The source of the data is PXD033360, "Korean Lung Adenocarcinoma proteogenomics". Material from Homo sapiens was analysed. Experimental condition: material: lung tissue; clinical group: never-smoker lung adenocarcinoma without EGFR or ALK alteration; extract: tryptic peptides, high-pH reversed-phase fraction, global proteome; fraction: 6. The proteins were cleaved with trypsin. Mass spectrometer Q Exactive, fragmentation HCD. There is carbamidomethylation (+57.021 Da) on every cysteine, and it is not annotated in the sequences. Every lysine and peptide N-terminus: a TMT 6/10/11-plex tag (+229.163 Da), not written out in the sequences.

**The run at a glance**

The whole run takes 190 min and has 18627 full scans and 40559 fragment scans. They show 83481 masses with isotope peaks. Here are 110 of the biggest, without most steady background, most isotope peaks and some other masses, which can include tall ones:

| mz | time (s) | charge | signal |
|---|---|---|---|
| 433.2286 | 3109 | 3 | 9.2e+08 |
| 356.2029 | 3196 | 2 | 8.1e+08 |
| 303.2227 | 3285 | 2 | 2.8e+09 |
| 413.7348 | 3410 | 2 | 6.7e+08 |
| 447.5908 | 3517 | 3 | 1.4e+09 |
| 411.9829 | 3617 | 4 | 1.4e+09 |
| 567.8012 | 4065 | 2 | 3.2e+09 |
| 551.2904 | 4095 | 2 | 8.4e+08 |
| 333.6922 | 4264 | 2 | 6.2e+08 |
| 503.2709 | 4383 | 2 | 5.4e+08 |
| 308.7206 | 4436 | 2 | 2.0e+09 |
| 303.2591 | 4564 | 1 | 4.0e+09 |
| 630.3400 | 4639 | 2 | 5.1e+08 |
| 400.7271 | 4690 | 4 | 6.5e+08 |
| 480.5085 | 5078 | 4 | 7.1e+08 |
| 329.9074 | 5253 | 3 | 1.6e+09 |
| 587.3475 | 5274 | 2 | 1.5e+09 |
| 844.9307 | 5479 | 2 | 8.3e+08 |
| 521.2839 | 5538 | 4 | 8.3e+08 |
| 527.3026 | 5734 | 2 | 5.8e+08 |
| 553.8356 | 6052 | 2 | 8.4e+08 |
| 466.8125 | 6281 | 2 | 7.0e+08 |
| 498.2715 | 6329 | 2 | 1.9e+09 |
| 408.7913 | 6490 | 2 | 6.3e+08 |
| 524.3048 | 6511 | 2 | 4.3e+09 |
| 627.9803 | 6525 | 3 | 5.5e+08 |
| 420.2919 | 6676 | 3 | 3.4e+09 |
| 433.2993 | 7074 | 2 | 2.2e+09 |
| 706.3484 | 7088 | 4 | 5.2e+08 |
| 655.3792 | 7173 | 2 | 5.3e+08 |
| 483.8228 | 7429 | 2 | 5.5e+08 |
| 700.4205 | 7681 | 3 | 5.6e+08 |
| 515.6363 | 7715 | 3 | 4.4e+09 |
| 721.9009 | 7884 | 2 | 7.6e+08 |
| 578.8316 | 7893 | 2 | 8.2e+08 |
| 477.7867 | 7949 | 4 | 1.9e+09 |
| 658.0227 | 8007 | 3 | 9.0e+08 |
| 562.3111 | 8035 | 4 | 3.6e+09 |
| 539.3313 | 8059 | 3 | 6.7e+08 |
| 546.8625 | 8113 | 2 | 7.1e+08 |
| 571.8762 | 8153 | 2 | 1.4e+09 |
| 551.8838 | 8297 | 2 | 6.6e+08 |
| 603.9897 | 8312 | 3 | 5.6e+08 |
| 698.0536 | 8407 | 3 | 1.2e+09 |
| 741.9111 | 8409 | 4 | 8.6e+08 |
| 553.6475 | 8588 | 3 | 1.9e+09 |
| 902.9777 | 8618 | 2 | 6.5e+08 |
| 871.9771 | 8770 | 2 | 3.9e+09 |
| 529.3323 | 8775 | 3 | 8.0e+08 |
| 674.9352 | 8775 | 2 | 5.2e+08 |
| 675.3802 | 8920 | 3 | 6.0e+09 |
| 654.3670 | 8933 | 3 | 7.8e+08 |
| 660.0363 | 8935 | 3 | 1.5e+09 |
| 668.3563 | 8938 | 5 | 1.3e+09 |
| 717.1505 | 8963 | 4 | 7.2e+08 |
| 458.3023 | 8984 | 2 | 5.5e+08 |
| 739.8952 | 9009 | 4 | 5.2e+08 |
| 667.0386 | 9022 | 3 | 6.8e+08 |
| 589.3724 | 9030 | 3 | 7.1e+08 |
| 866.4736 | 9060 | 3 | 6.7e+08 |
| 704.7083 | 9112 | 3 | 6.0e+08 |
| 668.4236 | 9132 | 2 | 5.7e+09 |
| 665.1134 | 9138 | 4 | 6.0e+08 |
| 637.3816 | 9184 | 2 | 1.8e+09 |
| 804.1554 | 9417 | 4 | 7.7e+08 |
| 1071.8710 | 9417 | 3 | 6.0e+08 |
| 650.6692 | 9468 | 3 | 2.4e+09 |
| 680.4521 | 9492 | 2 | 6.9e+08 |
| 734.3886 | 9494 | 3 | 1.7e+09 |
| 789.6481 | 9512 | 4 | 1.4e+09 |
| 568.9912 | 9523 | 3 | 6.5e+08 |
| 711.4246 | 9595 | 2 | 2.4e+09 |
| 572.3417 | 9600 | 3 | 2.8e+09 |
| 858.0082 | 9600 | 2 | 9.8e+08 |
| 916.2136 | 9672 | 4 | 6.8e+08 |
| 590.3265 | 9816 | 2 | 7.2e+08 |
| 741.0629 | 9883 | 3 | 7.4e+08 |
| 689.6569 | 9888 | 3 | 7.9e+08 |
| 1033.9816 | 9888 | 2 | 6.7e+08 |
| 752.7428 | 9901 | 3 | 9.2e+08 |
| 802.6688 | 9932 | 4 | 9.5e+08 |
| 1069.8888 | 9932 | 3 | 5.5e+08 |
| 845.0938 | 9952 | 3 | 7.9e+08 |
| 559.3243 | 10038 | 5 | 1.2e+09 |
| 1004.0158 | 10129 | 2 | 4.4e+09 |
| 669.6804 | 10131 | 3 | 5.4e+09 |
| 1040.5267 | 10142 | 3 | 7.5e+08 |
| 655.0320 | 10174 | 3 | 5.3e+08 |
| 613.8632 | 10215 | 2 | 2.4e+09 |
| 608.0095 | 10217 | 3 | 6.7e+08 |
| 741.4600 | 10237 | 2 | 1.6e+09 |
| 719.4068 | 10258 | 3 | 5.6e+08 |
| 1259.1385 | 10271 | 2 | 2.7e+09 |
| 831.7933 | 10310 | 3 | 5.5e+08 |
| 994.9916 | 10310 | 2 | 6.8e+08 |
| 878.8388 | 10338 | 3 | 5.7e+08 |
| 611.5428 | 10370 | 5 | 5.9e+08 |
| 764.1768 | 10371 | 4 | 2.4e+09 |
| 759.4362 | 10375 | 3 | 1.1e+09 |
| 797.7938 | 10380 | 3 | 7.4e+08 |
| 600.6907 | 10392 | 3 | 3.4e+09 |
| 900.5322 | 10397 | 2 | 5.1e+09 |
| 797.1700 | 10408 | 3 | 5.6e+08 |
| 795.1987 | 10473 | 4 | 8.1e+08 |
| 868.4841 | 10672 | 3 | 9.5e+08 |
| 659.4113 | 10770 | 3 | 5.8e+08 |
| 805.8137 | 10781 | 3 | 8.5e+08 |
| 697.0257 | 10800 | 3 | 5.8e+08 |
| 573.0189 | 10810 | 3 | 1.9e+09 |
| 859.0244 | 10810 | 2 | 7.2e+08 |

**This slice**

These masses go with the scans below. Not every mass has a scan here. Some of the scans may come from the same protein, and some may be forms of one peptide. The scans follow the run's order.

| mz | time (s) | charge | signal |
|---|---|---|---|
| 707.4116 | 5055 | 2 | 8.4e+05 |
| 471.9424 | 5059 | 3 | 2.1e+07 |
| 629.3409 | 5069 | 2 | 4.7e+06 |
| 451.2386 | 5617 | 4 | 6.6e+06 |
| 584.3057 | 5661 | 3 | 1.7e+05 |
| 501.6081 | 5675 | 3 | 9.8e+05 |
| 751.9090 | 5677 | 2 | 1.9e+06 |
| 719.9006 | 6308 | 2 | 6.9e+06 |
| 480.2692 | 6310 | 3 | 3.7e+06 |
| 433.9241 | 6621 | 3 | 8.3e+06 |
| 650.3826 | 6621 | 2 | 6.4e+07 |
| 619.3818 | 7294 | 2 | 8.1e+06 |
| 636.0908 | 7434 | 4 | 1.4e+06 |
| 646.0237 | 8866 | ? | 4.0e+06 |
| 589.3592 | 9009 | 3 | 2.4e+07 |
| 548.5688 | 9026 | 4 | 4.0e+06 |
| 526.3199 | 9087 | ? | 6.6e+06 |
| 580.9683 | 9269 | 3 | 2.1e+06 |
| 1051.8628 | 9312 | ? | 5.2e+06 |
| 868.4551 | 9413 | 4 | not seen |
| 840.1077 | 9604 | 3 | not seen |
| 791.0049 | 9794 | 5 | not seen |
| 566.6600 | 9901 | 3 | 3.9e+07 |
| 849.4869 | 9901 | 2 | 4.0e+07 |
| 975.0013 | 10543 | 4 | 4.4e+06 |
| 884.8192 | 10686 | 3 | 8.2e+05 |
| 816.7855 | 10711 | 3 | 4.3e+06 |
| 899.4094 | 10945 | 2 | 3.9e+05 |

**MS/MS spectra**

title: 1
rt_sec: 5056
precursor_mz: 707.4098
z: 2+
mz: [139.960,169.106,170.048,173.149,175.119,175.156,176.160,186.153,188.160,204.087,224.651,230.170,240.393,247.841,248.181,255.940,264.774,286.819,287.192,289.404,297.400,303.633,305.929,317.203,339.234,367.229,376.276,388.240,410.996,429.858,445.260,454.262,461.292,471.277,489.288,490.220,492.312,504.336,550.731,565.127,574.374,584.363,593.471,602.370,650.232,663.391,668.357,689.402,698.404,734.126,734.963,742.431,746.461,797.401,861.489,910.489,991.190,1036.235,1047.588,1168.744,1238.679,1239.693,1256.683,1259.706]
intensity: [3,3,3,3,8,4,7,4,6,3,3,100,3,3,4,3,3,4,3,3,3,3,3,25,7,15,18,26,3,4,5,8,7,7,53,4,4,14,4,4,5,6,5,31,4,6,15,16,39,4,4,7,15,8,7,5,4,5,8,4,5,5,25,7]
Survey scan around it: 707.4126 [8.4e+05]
Ranked matches:
1) HSVDELQK (firm)
Fragment annotation: {"whole tag": 230.170, "parent-H2O++": 698.404, "y1": 376.276, "b1": 367.229, "y4": 746.461, "b4": 668.357, "y2": 504.336, "b5": 797.401, "y7": 1047.588, "b2": 454.262, "a1": 339.234, "y5": 861.489, "b6": 910.489}

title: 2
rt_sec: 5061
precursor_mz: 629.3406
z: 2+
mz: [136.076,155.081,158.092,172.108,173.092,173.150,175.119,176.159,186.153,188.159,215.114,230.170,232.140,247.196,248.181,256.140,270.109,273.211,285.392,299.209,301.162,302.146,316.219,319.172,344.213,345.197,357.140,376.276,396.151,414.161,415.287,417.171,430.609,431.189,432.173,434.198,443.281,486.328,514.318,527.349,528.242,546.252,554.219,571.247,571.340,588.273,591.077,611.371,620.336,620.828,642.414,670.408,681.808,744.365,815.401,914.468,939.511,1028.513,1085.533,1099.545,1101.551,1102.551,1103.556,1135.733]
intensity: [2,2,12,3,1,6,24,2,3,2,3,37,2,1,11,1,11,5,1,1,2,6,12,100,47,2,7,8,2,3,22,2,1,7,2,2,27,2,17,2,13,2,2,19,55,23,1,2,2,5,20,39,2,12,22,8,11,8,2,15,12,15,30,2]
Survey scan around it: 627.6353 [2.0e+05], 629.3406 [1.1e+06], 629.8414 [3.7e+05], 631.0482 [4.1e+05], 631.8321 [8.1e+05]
Ranked matches:
1) NVAGVPGDSGR (firm)
Fragment annotation: {"y3": 319.172, "b4": 571.340, "b1": 344.213, "b5": 670.408, "whole tag": 230.170, "b2": 443.281, "y1": 175.119, "y6": 588.273, "a2": 415.287, "y9": 815.401, "a5": 642.414, "y6-NH3": 571.247, "b3": 514.318, "y1-NH3": 158.092, "y8": 744.365, "a1": 316.219, "b8": 939.511, "internal PGD": 270.109, "y10": 914.468, "internal PGDS": 357.140, "y3-NH3": 302.146, "parent-NH3++": 620.828, "internal PGDSG": 414.161, "y2-NH3": 215.114, "y3-H2O": 301.162, "parent-H2O++": 620.336, "a3": 486.328, "internal PG": 155.081, "y4-NH3": 417.171, "y4": 434.198, "y2": 232.140}

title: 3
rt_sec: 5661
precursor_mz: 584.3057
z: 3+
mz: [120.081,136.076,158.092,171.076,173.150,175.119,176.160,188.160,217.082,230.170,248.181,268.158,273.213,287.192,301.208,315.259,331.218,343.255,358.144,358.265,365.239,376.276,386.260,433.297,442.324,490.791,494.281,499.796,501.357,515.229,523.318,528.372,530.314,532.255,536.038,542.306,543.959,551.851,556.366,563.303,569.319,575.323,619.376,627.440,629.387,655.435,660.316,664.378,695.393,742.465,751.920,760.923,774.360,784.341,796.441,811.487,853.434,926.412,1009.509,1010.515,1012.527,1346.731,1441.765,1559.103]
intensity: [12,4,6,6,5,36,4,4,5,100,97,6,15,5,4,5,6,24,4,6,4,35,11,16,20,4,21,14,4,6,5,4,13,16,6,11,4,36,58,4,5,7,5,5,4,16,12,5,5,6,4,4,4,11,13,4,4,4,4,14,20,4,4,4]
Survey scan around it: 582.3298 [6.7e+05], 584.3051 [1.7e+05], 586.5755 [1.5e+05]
Ranked matches:
1) LVNVSSM(ox)GGGAPMER picked at isotope +1 (good)
Fragment annotation: {"whole tag": 230.170, "b3": 556.366, "y1": 175.119, "b1": 343.255, "b2": 442.324, "y4": 532.255, "b4": 655.435, "y6": 660.316, "y1-NH3": 158.092, "b5": 742.465, "y4-NH3": 515.229, "a4": 627.440, "a1": 315.259, "y8": 774.360, "b6-H2O": 811.487, "internal PME": 358.144, "a3": 528.372}

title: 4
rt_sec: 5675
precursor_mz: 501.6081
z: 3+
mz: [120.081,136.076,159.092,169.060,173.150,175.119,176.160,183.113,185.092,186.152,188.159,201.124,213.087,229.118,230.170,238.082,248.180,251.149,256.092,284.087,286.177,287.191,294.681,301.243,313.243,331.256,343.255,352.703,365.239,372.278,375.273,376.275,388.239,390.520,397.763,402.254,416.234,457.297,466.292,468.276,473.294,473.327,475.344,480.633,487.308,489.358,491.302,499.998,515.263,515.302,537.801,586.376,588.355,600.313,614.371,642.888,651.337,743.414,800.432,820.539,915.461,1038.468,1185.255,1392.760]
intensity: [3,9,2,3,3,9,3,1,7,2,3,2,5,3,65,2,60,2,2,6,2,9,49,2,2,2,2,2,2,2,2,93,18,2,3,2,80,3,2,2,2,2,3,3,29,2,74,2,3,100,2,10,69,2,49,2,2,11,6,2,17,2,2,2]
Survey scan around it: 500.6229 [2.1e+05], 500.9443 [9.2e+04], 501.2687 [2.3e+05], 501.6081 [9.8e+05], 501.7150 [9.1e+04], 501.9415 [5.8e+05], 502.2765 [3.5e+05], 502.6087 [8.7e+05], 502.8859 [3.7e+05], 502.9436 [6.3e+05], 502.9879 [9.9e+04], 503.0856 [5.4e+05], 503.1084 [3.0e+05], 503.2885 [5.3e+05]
Ranked matches:
1) GEVVEGDPDK (firm)
Fragment annotation: {"b3": 515.302, "y1": 376.275, "b2": 416.234, "y2": 491.302, "y3": 588.355, "whole tag": 230.170, "y3++": 294.681, "b4": 614.371, "a3": 487.308, "a2": 388.239, "b7": 915.461, "b5": 743.414, "a4": 586.376, "b1": 287.191, "internal DP-CO": 185.092, "b6": 800.432, "internal DP": 213.087, "internal EV": 229.118, "y2-H2O": 473.294, "internal EV-CO": 201.124}

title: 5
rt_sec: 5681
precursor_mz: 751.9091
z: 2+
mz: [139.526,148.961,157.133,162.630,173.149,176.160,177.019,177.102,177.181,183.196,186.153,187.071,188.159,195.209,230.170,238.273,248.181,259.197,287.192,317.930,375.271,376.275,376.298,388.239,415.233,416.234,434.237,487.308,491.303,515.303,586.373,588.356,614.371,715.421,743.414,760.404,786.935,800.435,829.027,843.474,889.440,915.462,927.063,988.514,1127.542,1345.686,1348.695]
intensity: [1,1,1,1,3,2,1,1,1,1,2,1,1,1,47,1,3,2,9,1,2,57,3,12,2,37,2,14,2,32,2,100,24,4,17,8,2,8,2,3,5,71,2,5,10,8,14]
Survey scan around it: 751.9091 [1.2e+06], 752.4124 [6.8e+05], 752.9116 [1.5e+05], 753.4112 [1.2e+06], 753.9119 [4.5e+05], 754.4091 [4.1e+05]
The same neutral mass as scan 4, in a different charge state and at about the same time. Shared peaks include that scan's b3, b4, b5, b6, b7, y1, y2 and y3.
Ranked matches:
1) GEVVEGDPDK (firm)
Fragment annotation: {"y3": 588.356, "b7": 915.462, "y1": 376.275, "whole tag": 230.170, "b2": 416.234, "b3": 515.303, "b4": 614.371, "b5": 743.414, "a3": 487.308, "a2": 388.239, "b9": 1127.542, "b1": 287.192, "b6": 800.435, "y5": 760.404, "y7": 988.514, "y6": 889.440, "a5": 715.421, "a1": 259.197, "y2": 491.303, "a4": 586.373, "internal EG": 187.071}

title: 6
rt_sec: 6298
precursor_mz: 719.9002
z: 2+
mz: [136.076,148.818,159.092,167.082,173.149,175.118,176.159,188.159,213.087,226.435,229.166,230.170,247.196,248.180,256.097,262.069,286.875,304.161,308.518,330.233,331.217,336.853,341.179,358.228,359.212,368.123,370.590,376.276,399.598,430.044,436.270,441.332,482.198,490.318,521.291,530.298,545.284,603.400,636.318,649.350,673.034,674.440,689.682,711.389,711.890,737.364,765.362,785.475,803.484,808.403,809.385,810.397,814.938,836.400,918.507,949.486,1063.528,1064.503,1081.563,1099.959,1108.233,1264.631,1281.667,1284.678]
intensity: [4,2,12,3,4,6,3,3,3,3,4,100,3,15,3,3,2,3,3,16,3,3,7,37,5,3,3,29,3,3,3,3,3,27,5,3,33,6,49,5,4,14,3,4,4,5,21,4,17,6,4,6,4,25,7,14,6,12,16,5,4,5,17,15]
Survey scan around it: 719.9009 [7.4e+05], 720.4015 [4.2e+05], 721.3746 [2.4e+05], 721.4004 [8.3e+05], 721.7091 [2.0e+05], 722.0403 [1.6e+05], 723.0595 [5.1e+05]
Ranked matches:
1) QYDEALNK (firm)
Fragment annotation: {"whole tag": 230.170, "b3": 636.318, "b1": 358.228, "y1": 376.276, "y2": 490.318, "b5": 836.400, "b4": 765.362, "y5": 803.484, "y7": 1081.563, "a1": 330.233, "b6": 949.486, "y4": 674.440, "y6": 918.507, "a5": 808.403, "b7": 1063.528, "y3": 603.400, "a4": 737.364, "b2": 521.291, "immonium Y": 136.076, "y5-H2O": 785.475, "parent-NH3++ 13C": 711.890, "parent-NH3++": 711.389}

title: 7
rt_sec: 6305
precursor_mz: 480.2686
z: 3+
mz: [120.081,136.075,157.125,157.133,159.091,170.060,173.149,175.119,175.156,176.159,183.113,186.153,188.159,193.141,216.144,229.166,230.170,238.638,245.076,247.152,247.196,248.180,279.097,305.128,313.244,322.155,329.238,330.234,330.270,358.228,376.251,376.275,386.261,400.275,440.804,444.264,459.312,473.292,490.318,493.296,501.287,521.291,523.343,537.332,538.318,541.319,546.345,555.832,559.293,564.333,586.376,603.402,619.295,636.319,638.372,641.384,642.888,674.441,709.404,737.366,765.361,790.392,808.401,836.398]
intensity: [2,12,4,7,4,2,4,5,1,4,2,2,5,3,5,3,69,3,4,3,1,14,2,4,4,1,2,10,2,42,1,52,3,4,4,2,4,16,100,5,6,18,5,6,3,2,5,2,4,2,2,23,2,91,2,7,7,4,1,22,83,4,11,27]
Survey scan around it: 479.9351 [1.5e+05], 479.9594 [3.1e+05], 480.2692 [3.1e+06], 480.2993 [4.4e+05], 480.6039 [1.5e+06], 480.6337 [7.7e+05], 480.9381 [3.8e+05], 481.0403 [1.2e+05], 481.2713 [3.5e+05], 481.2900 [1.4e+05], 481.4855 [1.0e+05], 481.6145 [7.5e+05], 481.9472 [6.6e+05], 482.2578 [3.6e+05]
The same neutral mass as scan 6, in a different charge state and at about the same time. Shared peaks include that scan's b2, b3, b4, b5, y1, y2, y3 and y4.
Ranked matches:
1) QYDEALNK (firm)
Fragment annotation: {"y2": 490.318, "b3": 636.319, "b4": 765.361, "whole tag": 230.170, "y1": 376.275, "b1": 358.228, "b5": 836.398, "y3": 603.402, "a4": 737.366, "b2": 521.291, "y2-NH3": 473.292, "immonium Y": 136.075, "a5": 808.401, "a1": 330.234, "a2": 493.296, "y4": 674.441, "internal DE": 245.076, "y3-NH3": 586.376, "b3-NH3": 619.295, "internal YD": 279.097}

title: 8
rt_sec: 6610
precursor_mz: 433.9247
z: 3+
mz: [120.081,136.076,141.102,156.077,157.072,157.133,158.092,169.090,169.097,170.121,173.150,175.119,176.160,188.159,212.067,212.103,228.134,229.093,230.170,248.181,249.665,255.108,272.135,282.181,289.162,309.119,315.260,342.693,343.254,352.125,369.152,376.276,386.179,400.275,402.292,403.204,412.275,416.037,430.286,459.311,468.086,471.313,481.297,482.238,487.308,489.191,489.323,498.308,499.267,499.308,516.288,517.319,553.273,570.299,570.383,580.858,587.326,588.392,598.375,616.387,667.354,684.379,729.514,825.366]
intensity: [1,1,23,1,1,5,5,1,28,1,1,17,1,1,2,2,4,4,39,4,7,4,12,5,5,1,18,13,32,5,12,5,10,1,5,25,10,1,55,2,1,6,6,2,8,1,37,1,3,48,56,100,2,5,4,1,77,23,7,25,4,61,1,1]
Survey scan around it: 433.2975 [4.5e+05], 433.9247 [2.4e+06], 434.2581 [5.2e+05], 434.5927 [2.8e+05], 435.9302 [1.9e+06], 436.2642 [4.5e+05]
Ranked matches:
1) ISSVPAINNR (firm)
Fragment annotation: {"b3": 517.319, "y5": 587.326, "y6": 684.379, "y4": 516.288, "b2": 430.286, "b3-H2O": 499.308, "whole tag": 230.170, "a3": 489.323, "b1": 343.254, "internal PA": 169.097, "b4": 616.387, "y3": 403.204, "a4": 588.392, "internal PA-CO": 141.102, "a1": 315.260, "y1": 175.119, "y6++": 342.693, "y2-NH3": 272.135, "y3-NH3": 386.179, "b2-H2O": 412.275, "b4-H2O": 598.375, "y5-NH3": 570.299, "y2": 289.162, "y1-NH3": 158.092, "a2": 402.292, "internal PAI": 282.181, "y6-NH3": 667.354, "internal IN": 228.134, "internal NN": 229.093, "y4-NH3": 499.267}

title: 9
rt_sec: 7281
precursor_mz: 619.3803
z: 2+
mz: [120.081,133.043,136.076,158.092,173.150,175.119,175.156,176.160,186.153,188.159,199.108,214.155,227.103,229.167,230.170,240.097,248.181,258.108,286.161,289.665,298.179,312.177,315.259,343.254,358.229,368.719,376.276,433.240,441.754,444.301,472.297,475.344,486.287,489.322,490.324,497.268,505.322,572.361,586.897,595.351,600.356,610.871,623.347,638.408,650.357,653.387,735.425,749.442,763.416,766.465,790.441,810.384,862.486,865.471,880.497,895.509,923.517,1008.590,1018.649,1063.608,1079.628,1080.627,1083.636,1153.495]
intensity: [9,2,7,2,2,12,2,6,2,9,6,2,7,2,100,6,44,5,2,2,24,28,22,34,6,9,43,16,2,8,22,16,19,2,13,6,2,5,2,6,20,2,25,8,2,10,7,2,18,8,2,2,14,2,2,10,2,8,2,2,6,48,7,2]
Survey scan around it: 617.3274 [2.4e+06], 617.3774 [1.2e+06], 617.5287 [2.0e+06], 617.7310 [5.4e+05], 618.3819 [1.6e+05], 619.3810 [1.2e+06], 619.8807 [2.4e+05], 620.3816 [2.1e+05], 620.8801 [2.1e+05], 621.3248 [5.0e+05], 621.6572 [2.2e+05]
Ranked matches:
1) IEYGAVK (tentative)
Fragment annotation: {"whole tag": 230.170, "y1": 376.276, "b1": 343.254, "b2": 472.297, "a1": 315.259, "b5": 763.416, "y2": 475.344, "b6": 862.486, "y6": 895.509, "a2": 444.301, "y5": 766.465, "a5": 735.425, "immonium Y": 136.076, "y5-NH3": 749.442, "parent-NH3++": 610.871}

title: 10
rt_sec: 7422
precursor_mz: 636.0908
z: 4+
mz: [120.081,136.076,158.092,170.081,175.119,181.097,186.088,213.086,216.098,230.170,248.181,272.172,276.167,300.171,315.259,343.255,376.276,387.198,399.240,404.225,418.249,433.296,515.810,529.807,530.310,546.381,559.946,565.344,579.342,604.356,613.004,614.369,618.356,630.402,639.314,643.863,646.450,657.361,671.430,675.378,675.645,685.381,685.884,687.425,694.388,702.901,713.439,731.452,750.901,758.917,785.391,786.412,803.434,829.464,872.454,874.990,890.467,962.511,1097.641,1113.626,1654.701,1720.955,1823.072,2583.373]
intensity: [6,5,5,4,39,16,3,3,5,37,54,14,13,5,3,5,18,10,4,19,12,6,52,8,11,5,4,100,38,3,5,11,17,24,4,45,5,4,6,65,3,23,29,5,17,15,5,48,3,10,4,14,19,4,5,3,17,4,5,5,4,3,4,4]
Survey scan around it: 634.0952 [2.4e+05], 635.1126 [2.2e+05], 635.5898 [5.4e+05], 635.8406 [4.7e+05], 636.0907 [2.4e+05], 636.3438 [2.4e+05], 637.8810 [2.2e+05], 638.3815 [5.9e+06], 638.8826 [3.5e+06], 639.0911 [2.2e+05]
Ranked matches:
1) STVLTPM(ox)FVETQASQGTLQTR picked at isotope +1 (fair)
2) STVLTP(ox)MFVETQASQGTLQTR picked at isotope +1 (speculative)
The doubt is over which residue is modified.
Fragment annotation (top candidate): {"y6": 675.378, "b5": 731.452, "y1": 175.119, "whole tag": 230.170, "b4": 630.402, "y3": 404.225, "y7": 803.434, "y8": 890.467, "y5": 618.356, "y7-NH3": 786.412, "y2": 276.167, "b2": 418.249, "y3-NH3": 387.198, "immonium F": 120.081, "b5-H2O": 713.439, "y8-H2O": 872.454, "y1-NH3": 158.092, "y6-H2O": 657.361}

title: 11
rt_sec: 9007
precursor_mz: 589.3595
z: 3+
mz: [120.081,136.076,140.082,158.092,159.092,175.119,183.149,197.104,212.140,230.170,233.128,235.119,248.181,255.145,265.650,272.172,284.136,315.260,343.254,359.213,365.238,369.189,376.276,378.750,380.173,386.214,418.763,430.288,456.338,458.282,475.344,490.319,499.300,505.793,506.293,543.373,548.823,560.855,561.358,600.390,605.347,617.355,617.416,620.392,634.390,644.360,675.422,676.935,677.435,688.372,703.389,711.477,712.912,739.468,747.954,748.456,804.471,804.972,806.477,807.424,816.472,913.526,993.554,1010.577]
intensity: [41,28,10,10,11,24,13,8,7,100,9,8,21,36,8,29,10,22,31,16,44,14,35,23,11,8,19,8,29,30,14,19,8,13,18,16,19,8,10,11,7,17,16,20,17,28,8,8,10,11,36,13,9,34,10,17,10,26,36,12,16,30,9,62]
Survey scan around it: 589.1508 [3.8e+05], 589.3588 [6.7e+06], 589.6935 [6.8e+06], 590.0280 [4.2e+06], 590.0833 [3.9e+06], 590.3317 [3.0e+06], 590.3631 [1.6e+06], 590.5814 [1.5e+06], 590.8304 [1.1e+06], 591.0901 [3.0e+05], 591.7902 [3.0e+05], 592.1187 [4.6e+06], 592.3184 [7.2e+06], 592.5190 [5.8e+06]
Ranked matches:
1) ILSGRPPLGFLNPR (firm)
Fragment annotation: {"whole tag": 230.170, "y9": 1010.577, "immonium F": 120.081, "y2-NH3": 255.145, "y6": 703.389, "b5-NH3": 739.468, "b1": 343.254, "y8": 913.526, "b2": 456.338, "y2": 272.172, "y1": 175.119, "b5++": 378.750, "a1": 315.260, "b6-NH3++": 418.763, "b12++ 13C": 748.456, "b10++": 634.390, "y7": 816.472, "b3": 543.373, "y3-NH3": 369.189, "y9++": 505.793, "b4": 600.390, "b12++": 747.954, "y1-NH3": 158.092, "b9++ 13C": 561.358, "y9-NH3": 993.554, "y3": 386.214, "b9++": 560.855, "y4": 499.300}

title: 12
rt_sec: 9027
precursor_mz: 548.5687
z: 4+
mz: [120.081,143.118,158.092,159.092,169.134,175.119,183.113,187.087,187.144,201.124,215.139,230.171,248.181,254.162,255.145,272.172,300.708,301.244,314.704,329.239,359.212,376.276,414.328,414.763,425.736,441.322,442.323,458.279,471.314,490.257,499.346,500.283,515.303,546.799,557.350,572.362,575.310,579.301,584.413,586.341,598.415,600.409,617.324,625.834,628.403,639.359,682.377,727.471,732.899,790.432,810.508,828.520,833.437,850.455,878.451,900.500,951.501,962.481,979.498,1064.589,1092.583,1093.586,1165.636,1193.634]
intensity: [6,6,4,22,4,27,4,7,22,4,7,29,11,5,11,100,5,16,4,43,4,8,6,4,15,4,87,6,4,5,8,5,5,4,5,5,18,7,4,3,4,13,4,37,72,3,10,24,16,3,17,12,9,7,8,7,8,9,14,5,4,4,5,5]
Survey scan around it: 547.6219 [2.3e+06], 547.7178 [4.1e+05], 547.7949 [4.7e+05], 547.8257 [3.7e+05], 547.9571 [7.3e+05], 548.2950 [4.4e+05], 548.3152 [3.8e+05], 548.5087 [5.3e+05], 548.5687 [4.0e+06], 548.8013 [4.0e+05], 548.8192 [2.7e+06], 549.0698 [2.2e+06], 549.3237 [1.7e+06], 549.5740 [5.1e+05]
Ranked matches:
1) VLWVTLTGIEGHRVEPR (firm)
Fragment annotation: {"y2": 272.172, "b2": 442.323, "b3": 628.403, "b1": 329.239, "y11++": 625.834, "whole tag": 230.171, "y1": 175.119, "b4": 727.471, "internal TL-CO": 187.144, "immonium W": 159.092, "y10++": 575.310, "b5-H2O": 810.508, "y13++": 732.899, "a1": 301.244, "y7++": 425.736, "a3": 600.409, "b5": 828.520, "y2-NH3": 255.145, "y12++": 682.377, "y8-NH3": 962.481, "y7-NH3": 833.437, "internal TL": 215.139, "a2": 414.328, "y4": 500.283, "y2-H2O": 254.162, "y8++": 490.257, "y1-NH3": 158.092, "y9 13C": 1093.586, "y9": 1092.583, "internal VT-H2O": 183.113, "y9++": 546.799, "y11-NH3++": 617.324, "internal VT": 201.124, "y5-NH3": 639.359}

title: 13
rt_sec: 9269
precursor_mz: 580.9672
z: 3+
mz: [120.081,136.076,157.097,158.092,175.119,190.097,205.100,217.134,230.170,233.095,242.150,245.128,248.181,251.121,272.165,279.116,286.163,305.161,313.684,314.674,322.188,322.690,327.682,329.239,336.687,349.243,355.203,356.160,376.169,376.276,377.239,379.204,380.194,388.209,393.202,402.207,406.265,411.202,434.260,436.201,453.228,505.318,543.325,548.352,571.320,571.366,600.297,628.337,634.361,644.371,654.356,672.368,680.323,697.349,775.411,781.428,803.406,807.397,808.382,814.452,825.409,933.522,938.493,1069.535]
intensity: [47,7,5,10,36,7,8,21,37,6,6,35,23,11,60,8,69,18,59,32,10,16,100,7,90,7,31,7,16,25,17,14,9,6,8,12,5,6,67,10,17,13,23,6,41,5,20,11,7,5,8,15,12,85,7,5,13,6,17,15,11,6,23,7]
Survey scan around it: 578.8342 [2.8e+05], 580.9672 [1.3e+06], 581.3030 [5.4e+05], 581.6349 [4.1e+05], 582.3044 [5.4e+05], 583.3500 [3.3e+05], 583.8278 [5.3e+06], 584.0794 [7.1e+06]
Ranked matches:
1) FGHTMLQPFMFR (firm)
Fragment annotation: {"b4-H2O++": 327.682, "b4++": 336.687, "y5": 697.349, "b3++": 286.163, "b2": 434.260, "immonium F": 120.081, "b3": 571.320, "whole tag": 230.170, "y1": 175.119, "internal PF": 245.128, "a3": 543.325, "y7": 938.493, "internal PF-CO": 217.134, "y4": 600.297, "y2-NH3": 305.161, "y3": 453.228, "y6-NH3": 808.382, "b1": 377.239, "internal PFM": 376.169, "b4": 672.368, "b5": 803.406, "b5++": 402.207, "y5-NH3": 680.323, "y6": 825.409, "internal FM-CO": 251.121, "y1-NH3": 158.092, "y2": 322.188, "y3-NH3": 436.201, "b4-H2O": 654.356, "internal FM": 279.116, "b5-H2O++": 393.202, "internal TM-CO": 205.100, "a5": 775.411, "y8": 1069.535, "a1": 349.243, "internal TM": 233.095, "internal LQ": 242.150, "a2": 406.265, "a4": 644.371}

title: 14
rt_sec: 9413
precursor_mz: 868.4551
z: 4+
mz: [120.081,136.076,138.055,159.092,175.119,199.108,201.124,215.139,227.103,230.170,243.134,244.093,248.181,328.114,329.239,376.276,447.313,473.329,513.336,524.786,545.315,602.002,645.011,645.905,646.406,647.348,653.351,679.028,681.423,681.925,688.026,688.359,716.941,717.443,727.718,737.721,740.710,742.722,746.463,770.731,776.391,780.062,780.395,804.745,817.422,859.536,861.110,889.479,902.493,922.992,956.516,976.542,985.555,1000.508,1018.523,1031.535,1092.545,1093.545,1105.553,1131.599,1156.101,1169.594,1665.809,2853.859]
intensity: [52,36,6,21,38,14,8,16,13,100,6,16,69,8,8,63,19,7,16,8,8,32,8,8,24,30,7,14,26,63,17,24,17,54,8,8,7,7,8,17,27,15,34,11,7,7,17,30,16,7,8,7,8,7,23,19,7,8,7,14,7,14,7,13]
Ranked matches:
1) VFRDTAEPKWDEEFEIELEGSQSLR picked at isotope +2 (good)
Fragment annotation: {"whole tag": 230.170, "immonium F": 120.081, "y1": 175.119, "b15+++ 13C": 780.395, "b11+++": 602.002, "y6": 647.348, "y8": 889.479, "y7": 776.391, "b13+++ 13C": 688.359, "y9": 1018.523, "immonium W": 159.092, "b13++": 1031.535, "b13+++": 688.026, "b11++": 902.493, "b15+++": 780.062, "y10": 1131.599, "b15++": 1169.594, "b7++": 524.786, "b1": 329.239, "b12+++": 645.011, "y9-H2O": 1000.508, "y14": 1665.809}

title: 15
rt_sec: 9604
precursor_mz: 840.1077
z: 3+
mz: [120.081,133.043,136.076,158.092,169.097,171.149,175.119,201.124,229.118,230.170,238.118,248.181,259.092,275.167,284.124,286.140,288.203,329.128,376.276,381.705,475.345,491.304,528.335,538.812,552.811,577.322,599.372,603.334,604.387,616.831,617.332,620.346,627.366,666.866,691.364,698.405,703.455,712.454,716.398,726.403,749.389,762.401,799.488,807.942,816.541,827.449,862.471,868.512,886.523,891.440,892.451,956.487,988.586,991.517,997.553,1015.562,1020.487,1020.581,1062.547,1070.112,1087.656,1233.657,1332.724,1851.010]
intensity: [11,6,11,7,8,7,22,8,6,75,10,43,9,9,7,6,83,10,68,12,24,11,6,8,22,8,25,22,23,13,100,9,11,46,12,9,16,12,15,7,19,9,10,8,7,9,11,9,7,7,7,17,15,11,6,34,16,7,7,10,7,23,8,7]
Ranked matches:
1) IANALSSEPACLAEIEEDK (firm)
Fragment annotation: {"whole tag": 230.170, "y1": 376.276, "b8": 1015.562, "b4": 599.372, "y4": 749.389, "b5": 712.454, "y2": 491.304, "y5": 862.471, "y6": 991.517, "internal PAC": 329.128, "b6": 799.488, "y3": 620.346, "b7-H2O": 868.512, "b7": 886.523, "y7": 1062.547, "immonium C(cam)": 133.043, "b8-H2O": 997.553, "b3": 528.335}

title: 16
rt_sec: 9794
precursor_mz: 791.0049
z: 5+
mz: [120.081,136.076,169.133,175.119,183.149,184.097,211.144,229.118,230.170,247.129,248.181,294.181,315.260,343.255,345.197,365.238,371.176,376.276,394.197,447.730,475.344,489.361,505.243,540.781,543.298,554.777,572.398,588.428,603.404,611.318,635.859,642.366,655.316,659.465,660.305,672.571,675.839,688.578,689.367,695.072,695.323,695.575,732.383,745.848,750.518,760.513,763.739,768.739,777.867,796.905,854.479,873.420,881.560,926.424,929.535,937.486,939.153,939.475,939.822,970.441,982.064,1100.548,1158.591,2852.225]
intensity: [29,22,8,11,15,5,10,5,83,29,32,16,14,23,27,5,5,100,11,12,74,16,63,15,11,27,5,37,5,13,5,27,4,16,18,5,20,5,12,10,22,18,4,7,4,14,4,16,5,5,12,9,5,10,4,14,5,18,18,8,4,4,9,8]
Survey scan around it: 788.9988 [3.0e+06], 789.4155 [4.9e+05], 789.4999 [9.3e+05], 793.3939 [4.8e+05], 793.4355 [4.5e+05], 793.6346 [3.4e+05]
Ranked matches:
1) DPTVHDDVLELEMDELNRHECMAPLTALVK picked at isotope +2 (good)
Fragment annotation: {"y1": 376.276, "whole tag": 230.170, "y2": 475.344, "b7++": 505.243, "y3": 588.428, "b4": 642.366, "b1": 345.197, "b8++": 554.777, "b10++": 675.839, "y4": 659.465, "internal PL-CO": 183.149, "y5": 760.513, "b9++": 611.318, "b6++": 447.730, "b3": 543.298, "b21+++": 926.424, "internal PL": 211.144, "b12++": 796.905, "b11++": 732.383}

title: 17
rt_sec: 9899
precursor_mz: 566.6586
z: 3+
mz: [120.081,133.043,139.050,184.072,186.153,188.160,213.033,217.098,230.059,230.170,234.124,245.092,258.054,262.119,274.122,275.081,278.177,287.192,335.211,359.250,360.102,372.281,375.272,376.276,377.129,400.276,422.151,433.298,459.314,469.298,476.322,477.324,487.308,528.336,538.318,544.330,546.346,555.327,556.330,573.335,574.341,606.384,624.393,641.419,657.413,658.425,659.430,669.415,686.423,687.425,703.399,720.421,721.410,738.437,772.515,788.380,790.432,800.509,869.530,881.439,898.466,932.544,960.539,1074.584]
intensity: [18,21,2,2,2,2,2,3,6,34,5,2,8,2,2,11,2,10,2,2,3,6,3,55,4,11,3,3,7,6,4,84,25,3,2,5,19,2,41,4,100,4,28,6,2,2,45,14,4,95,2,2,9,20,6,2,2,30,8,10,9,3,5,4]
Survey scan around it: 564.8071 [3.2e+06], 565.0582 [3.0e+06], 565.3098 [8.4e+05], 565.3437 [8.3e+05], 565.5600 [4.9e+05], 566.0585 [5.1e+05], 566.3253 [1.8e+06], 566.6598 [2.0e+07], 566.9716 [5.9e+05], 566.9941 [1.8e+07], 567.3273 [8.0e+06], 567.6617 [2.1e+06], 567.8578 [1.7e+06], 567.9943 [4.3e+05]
Ranked matches:
1) GLSSLLCNFTK (firm)
Fragment annotation: {"b4": 574.341, "b5": 687.425, "y2": 477.324, "y1": 376.276, "a5": 659.430, "b4-H2O": 556.330, "whole tag": 230.170, "b6": 800.509, "y3": 624.393, "b3": 487.308, "immonium C(cam)": 133.043, "y4": 738.437, "a4": 546.346, "immonium F": 120.081, "b5-H2O": 669.415, "b2": 400.276, "internal CN": 275.081, "b1": 287.192, "y5-NH3": 881.439, "y5": 898.466, "y4-NH3": 721.410, "a3": 459.314, "a2": 372.281, "a6": 772.515, "b3-H2O": 469.298, "internal NF-CO": 234.124, "b7": 960.539, "b8": 1074.584, "y3-H2O": 606.384, "a7": 932.544, "internal CNF": 422.151, "internal LC": 274.122, "internal NF": 262.119, "y4-H2O": 720.421, "y1-NH3": 359.250}

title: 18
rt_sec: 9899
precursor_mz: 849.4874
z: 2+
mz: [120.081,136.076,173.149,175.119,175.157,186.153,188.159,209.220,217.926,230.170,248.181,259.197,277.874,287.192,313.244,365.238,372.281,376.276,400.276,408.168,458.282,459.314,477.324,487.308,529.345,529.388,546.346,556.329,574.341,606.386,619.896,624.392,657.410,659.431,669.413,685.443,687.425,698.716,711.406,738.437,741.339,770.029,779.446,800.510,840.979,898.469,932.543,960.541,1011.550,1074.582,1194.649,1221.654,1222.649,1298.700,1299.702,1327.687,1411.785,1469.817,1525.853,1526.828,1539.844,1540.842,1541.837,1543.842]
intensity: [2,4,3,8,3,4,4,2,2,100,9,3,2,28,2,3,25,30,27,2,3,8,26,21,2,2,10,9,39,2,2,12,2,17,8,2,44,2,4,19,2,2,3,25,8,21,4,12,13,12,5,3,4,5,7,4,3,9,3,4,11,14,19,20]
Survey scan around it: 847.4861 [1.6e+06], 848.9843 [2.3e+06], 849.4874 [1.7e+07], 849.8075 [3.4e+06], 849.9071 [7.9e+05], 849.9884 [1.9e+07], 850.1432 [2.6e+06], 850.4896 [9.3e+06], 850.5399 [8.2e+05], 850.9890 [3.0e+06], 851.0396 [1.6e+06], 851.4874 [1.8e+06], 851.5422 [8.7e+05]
Same neutral mass as scan 17, in a different charge state and at about the same time. Shared peaks include that scan's b6, b7, b8, y1, y2, y3, y4 and y5.
Ranked matches:
1) GLSSLLCNFTK (firm)
Fragment annotation: {"whole tag": 230.170, "b5": 687.425, "b4": 574.341, "y1": 376.276, "b1": 287.192, "b2": 400.276, "y2": 477.324, "a2": 372.281, "b6": 800.510, "b3": 487.308, "y5": 898.469, "y4": 738.437, "a5": 659.431, "y6": 1011.550, "y3": 624.392, "b8": 1074.582, "b7": 960.541, "a4": 546.346, "b4-H2O": 556.329, "a3": 459.314, "b5-H2O": 669.413, "parent-NH3++": 840.979, "y9 13C": 1299.702, "y9": 1298.700, "y8-NH3": 1194.649, "a7": 932.543, "b9 13C": 1222.649, "b9": 1221.654, "y10": 1411.785, "a1": 259.197, "immonium F": 120.081, "y3-H2O": 606.386}

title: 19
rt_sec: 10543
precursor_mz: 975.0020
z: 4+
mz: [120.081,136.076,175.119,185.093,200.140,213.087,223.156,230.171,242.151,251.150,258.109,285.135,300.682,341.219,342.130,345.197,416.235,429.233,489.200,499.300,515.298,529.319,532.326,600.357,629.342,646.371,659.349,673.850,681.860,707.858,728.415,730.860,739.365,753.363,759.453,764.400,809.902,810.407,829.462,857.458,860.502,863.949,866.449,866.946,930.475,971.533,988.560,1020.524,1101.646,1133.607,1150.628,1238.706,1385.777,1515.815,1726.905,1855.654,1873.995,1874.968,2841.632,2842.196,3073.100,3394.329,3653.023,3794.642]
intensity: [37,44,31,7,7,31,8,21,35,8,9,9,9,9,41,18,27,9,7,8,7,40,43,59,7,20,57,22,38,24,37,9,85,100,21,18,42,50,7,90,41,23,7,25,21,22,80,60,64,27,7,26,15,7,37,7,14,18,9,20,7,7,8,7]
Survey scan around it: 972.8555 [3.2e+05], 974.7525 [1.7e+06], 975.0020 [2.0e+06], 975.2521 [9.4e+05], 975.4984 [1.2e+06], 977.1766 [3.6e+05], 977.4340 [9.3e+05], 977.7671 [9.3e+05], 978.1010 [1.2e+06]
Ranked matches:
1) DALAQEYLM(ox)ECIIQVFPDEFHLQTLNPFLR picked at isotope +1 (good)
Fragment annotation: {"b6": 857.458, "y8": 988.560, "y9": 1101.646, "b7": 1020.524, "b4": 600.357, "immonium Y": 136.076, "y4": 532.326, "y7": 860.502, "internal PDE": 342.130, "b3": 529.319, "y14": 1726.905, "immonium F": 120.081, "b5": 728.415, "internal IQ": 242.151, "internal PD": 213.087, "y1": 175.119, "b8": 1133.607, "b2": 416.235, "y10": 1238.706, "y14++": 863.949, "y8-NH3": 971.533, "whole tag": 230.171, "y6": 759.453, "y5": 646.371, "b1": 345.197, "y11": 1385.777, "internal IQV": 341.219, "internal QE": 258.109, "internal FH": 285.135, "internal HL": 251.150, "internal HL-CO": 223.156, "y4-NH3": 515.298, "internal FPDE": 489.200, "a6": 829.462, "y5-NH3": 629.342, "internal PD-CO": 185.093}

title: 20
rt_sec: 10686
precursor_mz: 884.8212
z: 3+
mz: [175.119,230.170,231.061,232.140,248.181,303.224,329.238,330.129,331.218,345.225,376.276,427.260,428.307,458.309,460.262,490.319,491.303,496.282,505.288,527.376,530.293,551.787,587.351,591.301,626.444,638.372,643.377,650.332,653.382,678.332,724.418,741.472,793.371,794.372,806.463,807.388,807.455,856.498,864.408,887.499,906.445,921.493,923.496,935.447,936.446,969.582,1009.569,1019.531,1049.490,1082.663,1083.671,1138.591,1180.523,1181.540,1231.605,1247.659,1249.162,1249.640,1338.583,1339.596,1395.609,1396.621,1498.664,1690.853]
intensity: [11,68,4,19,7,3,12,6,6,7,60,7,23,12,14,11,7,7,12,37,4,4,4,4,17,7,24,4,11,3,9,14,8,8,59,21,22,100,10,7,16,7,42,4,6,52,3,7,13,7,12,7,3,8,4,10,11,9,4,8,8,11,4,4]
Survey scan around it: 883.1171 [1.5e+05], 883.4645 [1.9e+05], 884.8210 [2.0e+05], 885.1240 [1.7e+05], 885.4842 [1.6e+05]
Ranked matches:
1) TEMSEVLTEILRVDPAFDK picked at isotope +1 (firm)
Fragment annotation: {"whole tag": 230.170, "y1": 376.276, "y5": 806.463, "b14++": 923.496, "b6": 906.445, "b2": 460.262, "b7": 1019.531, "y3": 638.372, "y2": 491.303, "b18++": 1138.591, "y6": 921.493, "b1": 331.218, "b3": 591.301, "b9-H2O": 1231.605, "a1": 303.224, "b4": 678.332}

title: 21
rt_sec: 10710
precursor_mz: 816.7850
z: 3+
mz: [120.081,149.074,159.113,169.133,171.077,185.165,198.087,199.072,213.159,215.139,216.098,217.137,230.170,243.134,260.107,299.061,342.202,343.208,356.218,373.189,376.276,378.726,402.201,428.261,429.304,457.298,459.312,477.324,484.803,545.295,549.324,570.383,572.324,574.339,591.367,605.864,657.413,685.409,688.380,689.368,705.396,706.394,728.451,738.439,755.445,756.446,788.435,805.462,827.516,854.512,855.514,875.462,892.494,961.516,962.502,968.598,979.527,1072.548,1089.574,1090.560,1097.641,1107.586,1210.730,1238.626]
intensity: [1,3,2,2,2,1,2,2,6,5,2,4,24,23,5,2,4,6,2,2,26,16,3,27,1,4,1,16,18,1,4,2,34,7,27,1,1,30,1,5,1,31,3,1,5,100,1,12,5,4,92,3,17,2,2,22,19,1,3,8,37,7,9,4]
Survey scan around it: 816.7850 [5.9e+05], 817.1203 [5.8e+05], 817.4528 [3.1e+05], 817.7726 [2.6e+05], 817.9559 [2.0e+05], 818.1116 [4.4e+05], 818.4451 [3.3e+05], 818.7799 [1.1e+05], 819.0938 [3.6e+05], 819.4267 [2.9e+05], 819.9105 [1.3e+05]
Ranked matches:
1) NLDLAVLELMQSSVDNTK (firm)
Fragment annotation: {"b5": 756.446, "b6": 855.514, "b8": 1097.641, "b3": 572.324, "y4": 706.394, "b4": 685.409, "y3": 591.367, "y1": 376.276, "whole tag": 230.170, "internal LE": 243.134, "b7": 968.598, "y7": 979.527, "y6": 892.494, "y2": 477.324, "y5": 805.462, "b9": 1210.730, "y8-NH3": 1090.560, "y8": 1107.586, "y3-NH3": 574.339, "internal VL": 213.159, "internal MQ": 260.107, "a6": 827.516, "y4-NH3": 689.368, "internal LE-CO": 215.139, "y9": 1238.626, "internal LDL": 342.202, "b2": 457.298, "a5": 728.451, "y8-H2O": 1089.574, "internal QSSV": 402.201, "y6-NH3": 875.462, "internal LEL": 356.218, "y7-H2O": 961.516, "internal QS-H2O": 198.087, "internal QS": 216.098, "y7-NH3": 962.502, "internal LMQ": 373.189, "internal VL-CO": 185.165, "a4": 657.413, "y4-H2O": 688.380, "y2-H2O": 459.312, "y5-NH3": 788.435, "y8-H2O++": 545.295, "b5-H2O": 738.439, "a2": 429.304}

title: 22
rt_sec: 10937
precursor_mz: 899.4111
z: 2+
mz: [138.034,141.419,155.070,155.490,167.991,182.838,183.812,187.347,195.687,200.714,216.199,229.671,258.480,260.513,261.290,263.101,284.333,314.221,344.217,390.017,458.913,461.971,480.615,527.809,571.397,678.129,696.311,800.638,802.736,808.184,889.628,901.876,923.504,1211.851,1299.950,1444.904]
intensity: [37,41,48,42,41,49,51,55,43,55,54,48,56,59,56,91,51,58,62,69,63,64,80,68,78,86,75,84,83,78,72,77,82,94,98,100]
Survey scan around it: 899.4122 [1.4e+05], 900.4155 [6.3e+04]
Ranked matches: no reliable match

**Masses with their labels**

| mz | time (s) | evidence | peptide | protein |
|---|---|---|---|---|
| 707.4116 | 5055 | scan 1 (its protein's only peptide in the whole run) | HSVDELQK | SHTN1 (rests on one peptide) |
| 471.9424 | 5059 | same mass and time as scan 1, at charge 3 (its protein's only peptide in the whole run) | HSVDELQK | SHTN1 (rests on one peptide) |
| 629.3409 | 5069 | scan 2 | NVAGVPGDSGR | HK3 |
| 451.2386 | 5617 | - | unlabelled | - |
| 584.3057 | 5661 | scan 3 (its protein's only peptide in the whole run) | LVNVSSM(ox)GGGAPMER picked at isotope +1 | HSD17B2 (rests on one peptide) |
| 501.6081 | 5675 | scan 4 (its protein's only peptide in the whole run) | GEVVEGDPDK | TIMM44 (rests on one peptide) |
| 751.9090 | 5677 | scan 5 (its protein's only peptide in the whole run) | GEVVEGDPDK | TIMM44 (rests on one peptide) |
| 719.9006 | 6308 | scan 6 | QYDEALNK | PRKDC |
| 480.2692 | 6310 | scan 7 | QYDEALNK | PRKDC |
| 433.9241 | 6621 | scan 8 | ISSVPAINNR | PRELP |
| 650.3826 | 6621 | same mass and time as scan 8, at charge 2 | ISSVPAINNR | PRELP |
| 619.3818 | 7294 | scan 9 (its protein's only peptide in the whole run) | IEYGAVK (only a guess) | GRIK3, if the peptide is right (rests on one peptide) |
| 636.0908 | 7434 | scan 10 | STVLTPM(ox)FVETQASQGTLQTR picked at isotope +1 (site uncertain) | PRKDC |
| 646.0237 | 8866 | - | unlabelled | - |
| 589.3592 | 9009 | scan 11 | ILSGRPPLGFLNPR | TPP1 |
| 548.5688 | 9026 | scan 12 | VLWVTLTGIEGHRVEPR | HK3 |
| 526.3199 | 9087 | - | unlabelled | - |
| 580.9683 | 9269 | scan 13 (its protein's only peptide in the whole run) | FGHTMLQPFMFR | EPX (rests on one peptide) |
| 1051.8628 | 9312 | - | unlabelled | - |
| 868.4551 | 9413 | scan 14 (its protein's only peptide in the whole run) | VFRDTAEPKWDEEFEIELEGSQSLR picked at isotope +2 | ABR (rests on one peptide) |
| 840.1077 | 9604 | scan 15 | IANALSSEPACLAEIEEDK | PRKDC |
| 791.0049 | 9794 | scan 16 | DPTVHDDVLELEMDELNRHECMAPLTALVK picked at isotope +2 | PRKDC |
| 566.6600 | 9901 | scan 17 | GLSSLLCNFTK | PRKDC |
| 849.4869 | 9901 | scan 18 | GLSSLLCNFTK | PRKDC |
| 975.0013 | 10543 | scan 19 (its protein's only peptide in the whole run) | DALAQEYLM(ox)ECIIQVFPDEFHLQTLNPFLR picked at isotope +1 | VPS35 (rests on one peptide) |
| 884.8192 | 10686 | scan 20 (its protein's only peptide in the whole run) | TEMSEVLTEILRVDPAFDK picked at isotope +1 | TIMM44 (rests on one peptide) |
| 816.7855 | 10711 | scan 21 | NLDLAVLELMQSSVDNTK | PRKDC |
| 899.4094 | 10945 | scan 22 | unlabelled | - |

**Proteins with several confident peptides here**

- Scans 2 and 12: 2 peptides of Hexokinase-3 (HK3, P52790). These scans cover residues 105-121 and 698-708 of its 923 residues.
- Scans 4, 5 and 20: 2 peptides of Mitochondrial import inner membrane translocase subunit TIM44 (TIMM44, O43615). These scans cover residues 294-312 and 406-415 of its 452 residues.
- Scans 6, 7, 10, 15, 16, 17, 18 and 21: 6 peptides of DNA-dependent protein kinase catalytic subunit (PRKDC, P78527). These scans cover residues 226-236, 1574-1591, 2073-2102, 2599-2619, 2971-2978 and 3337-3355 of its 4128 residues.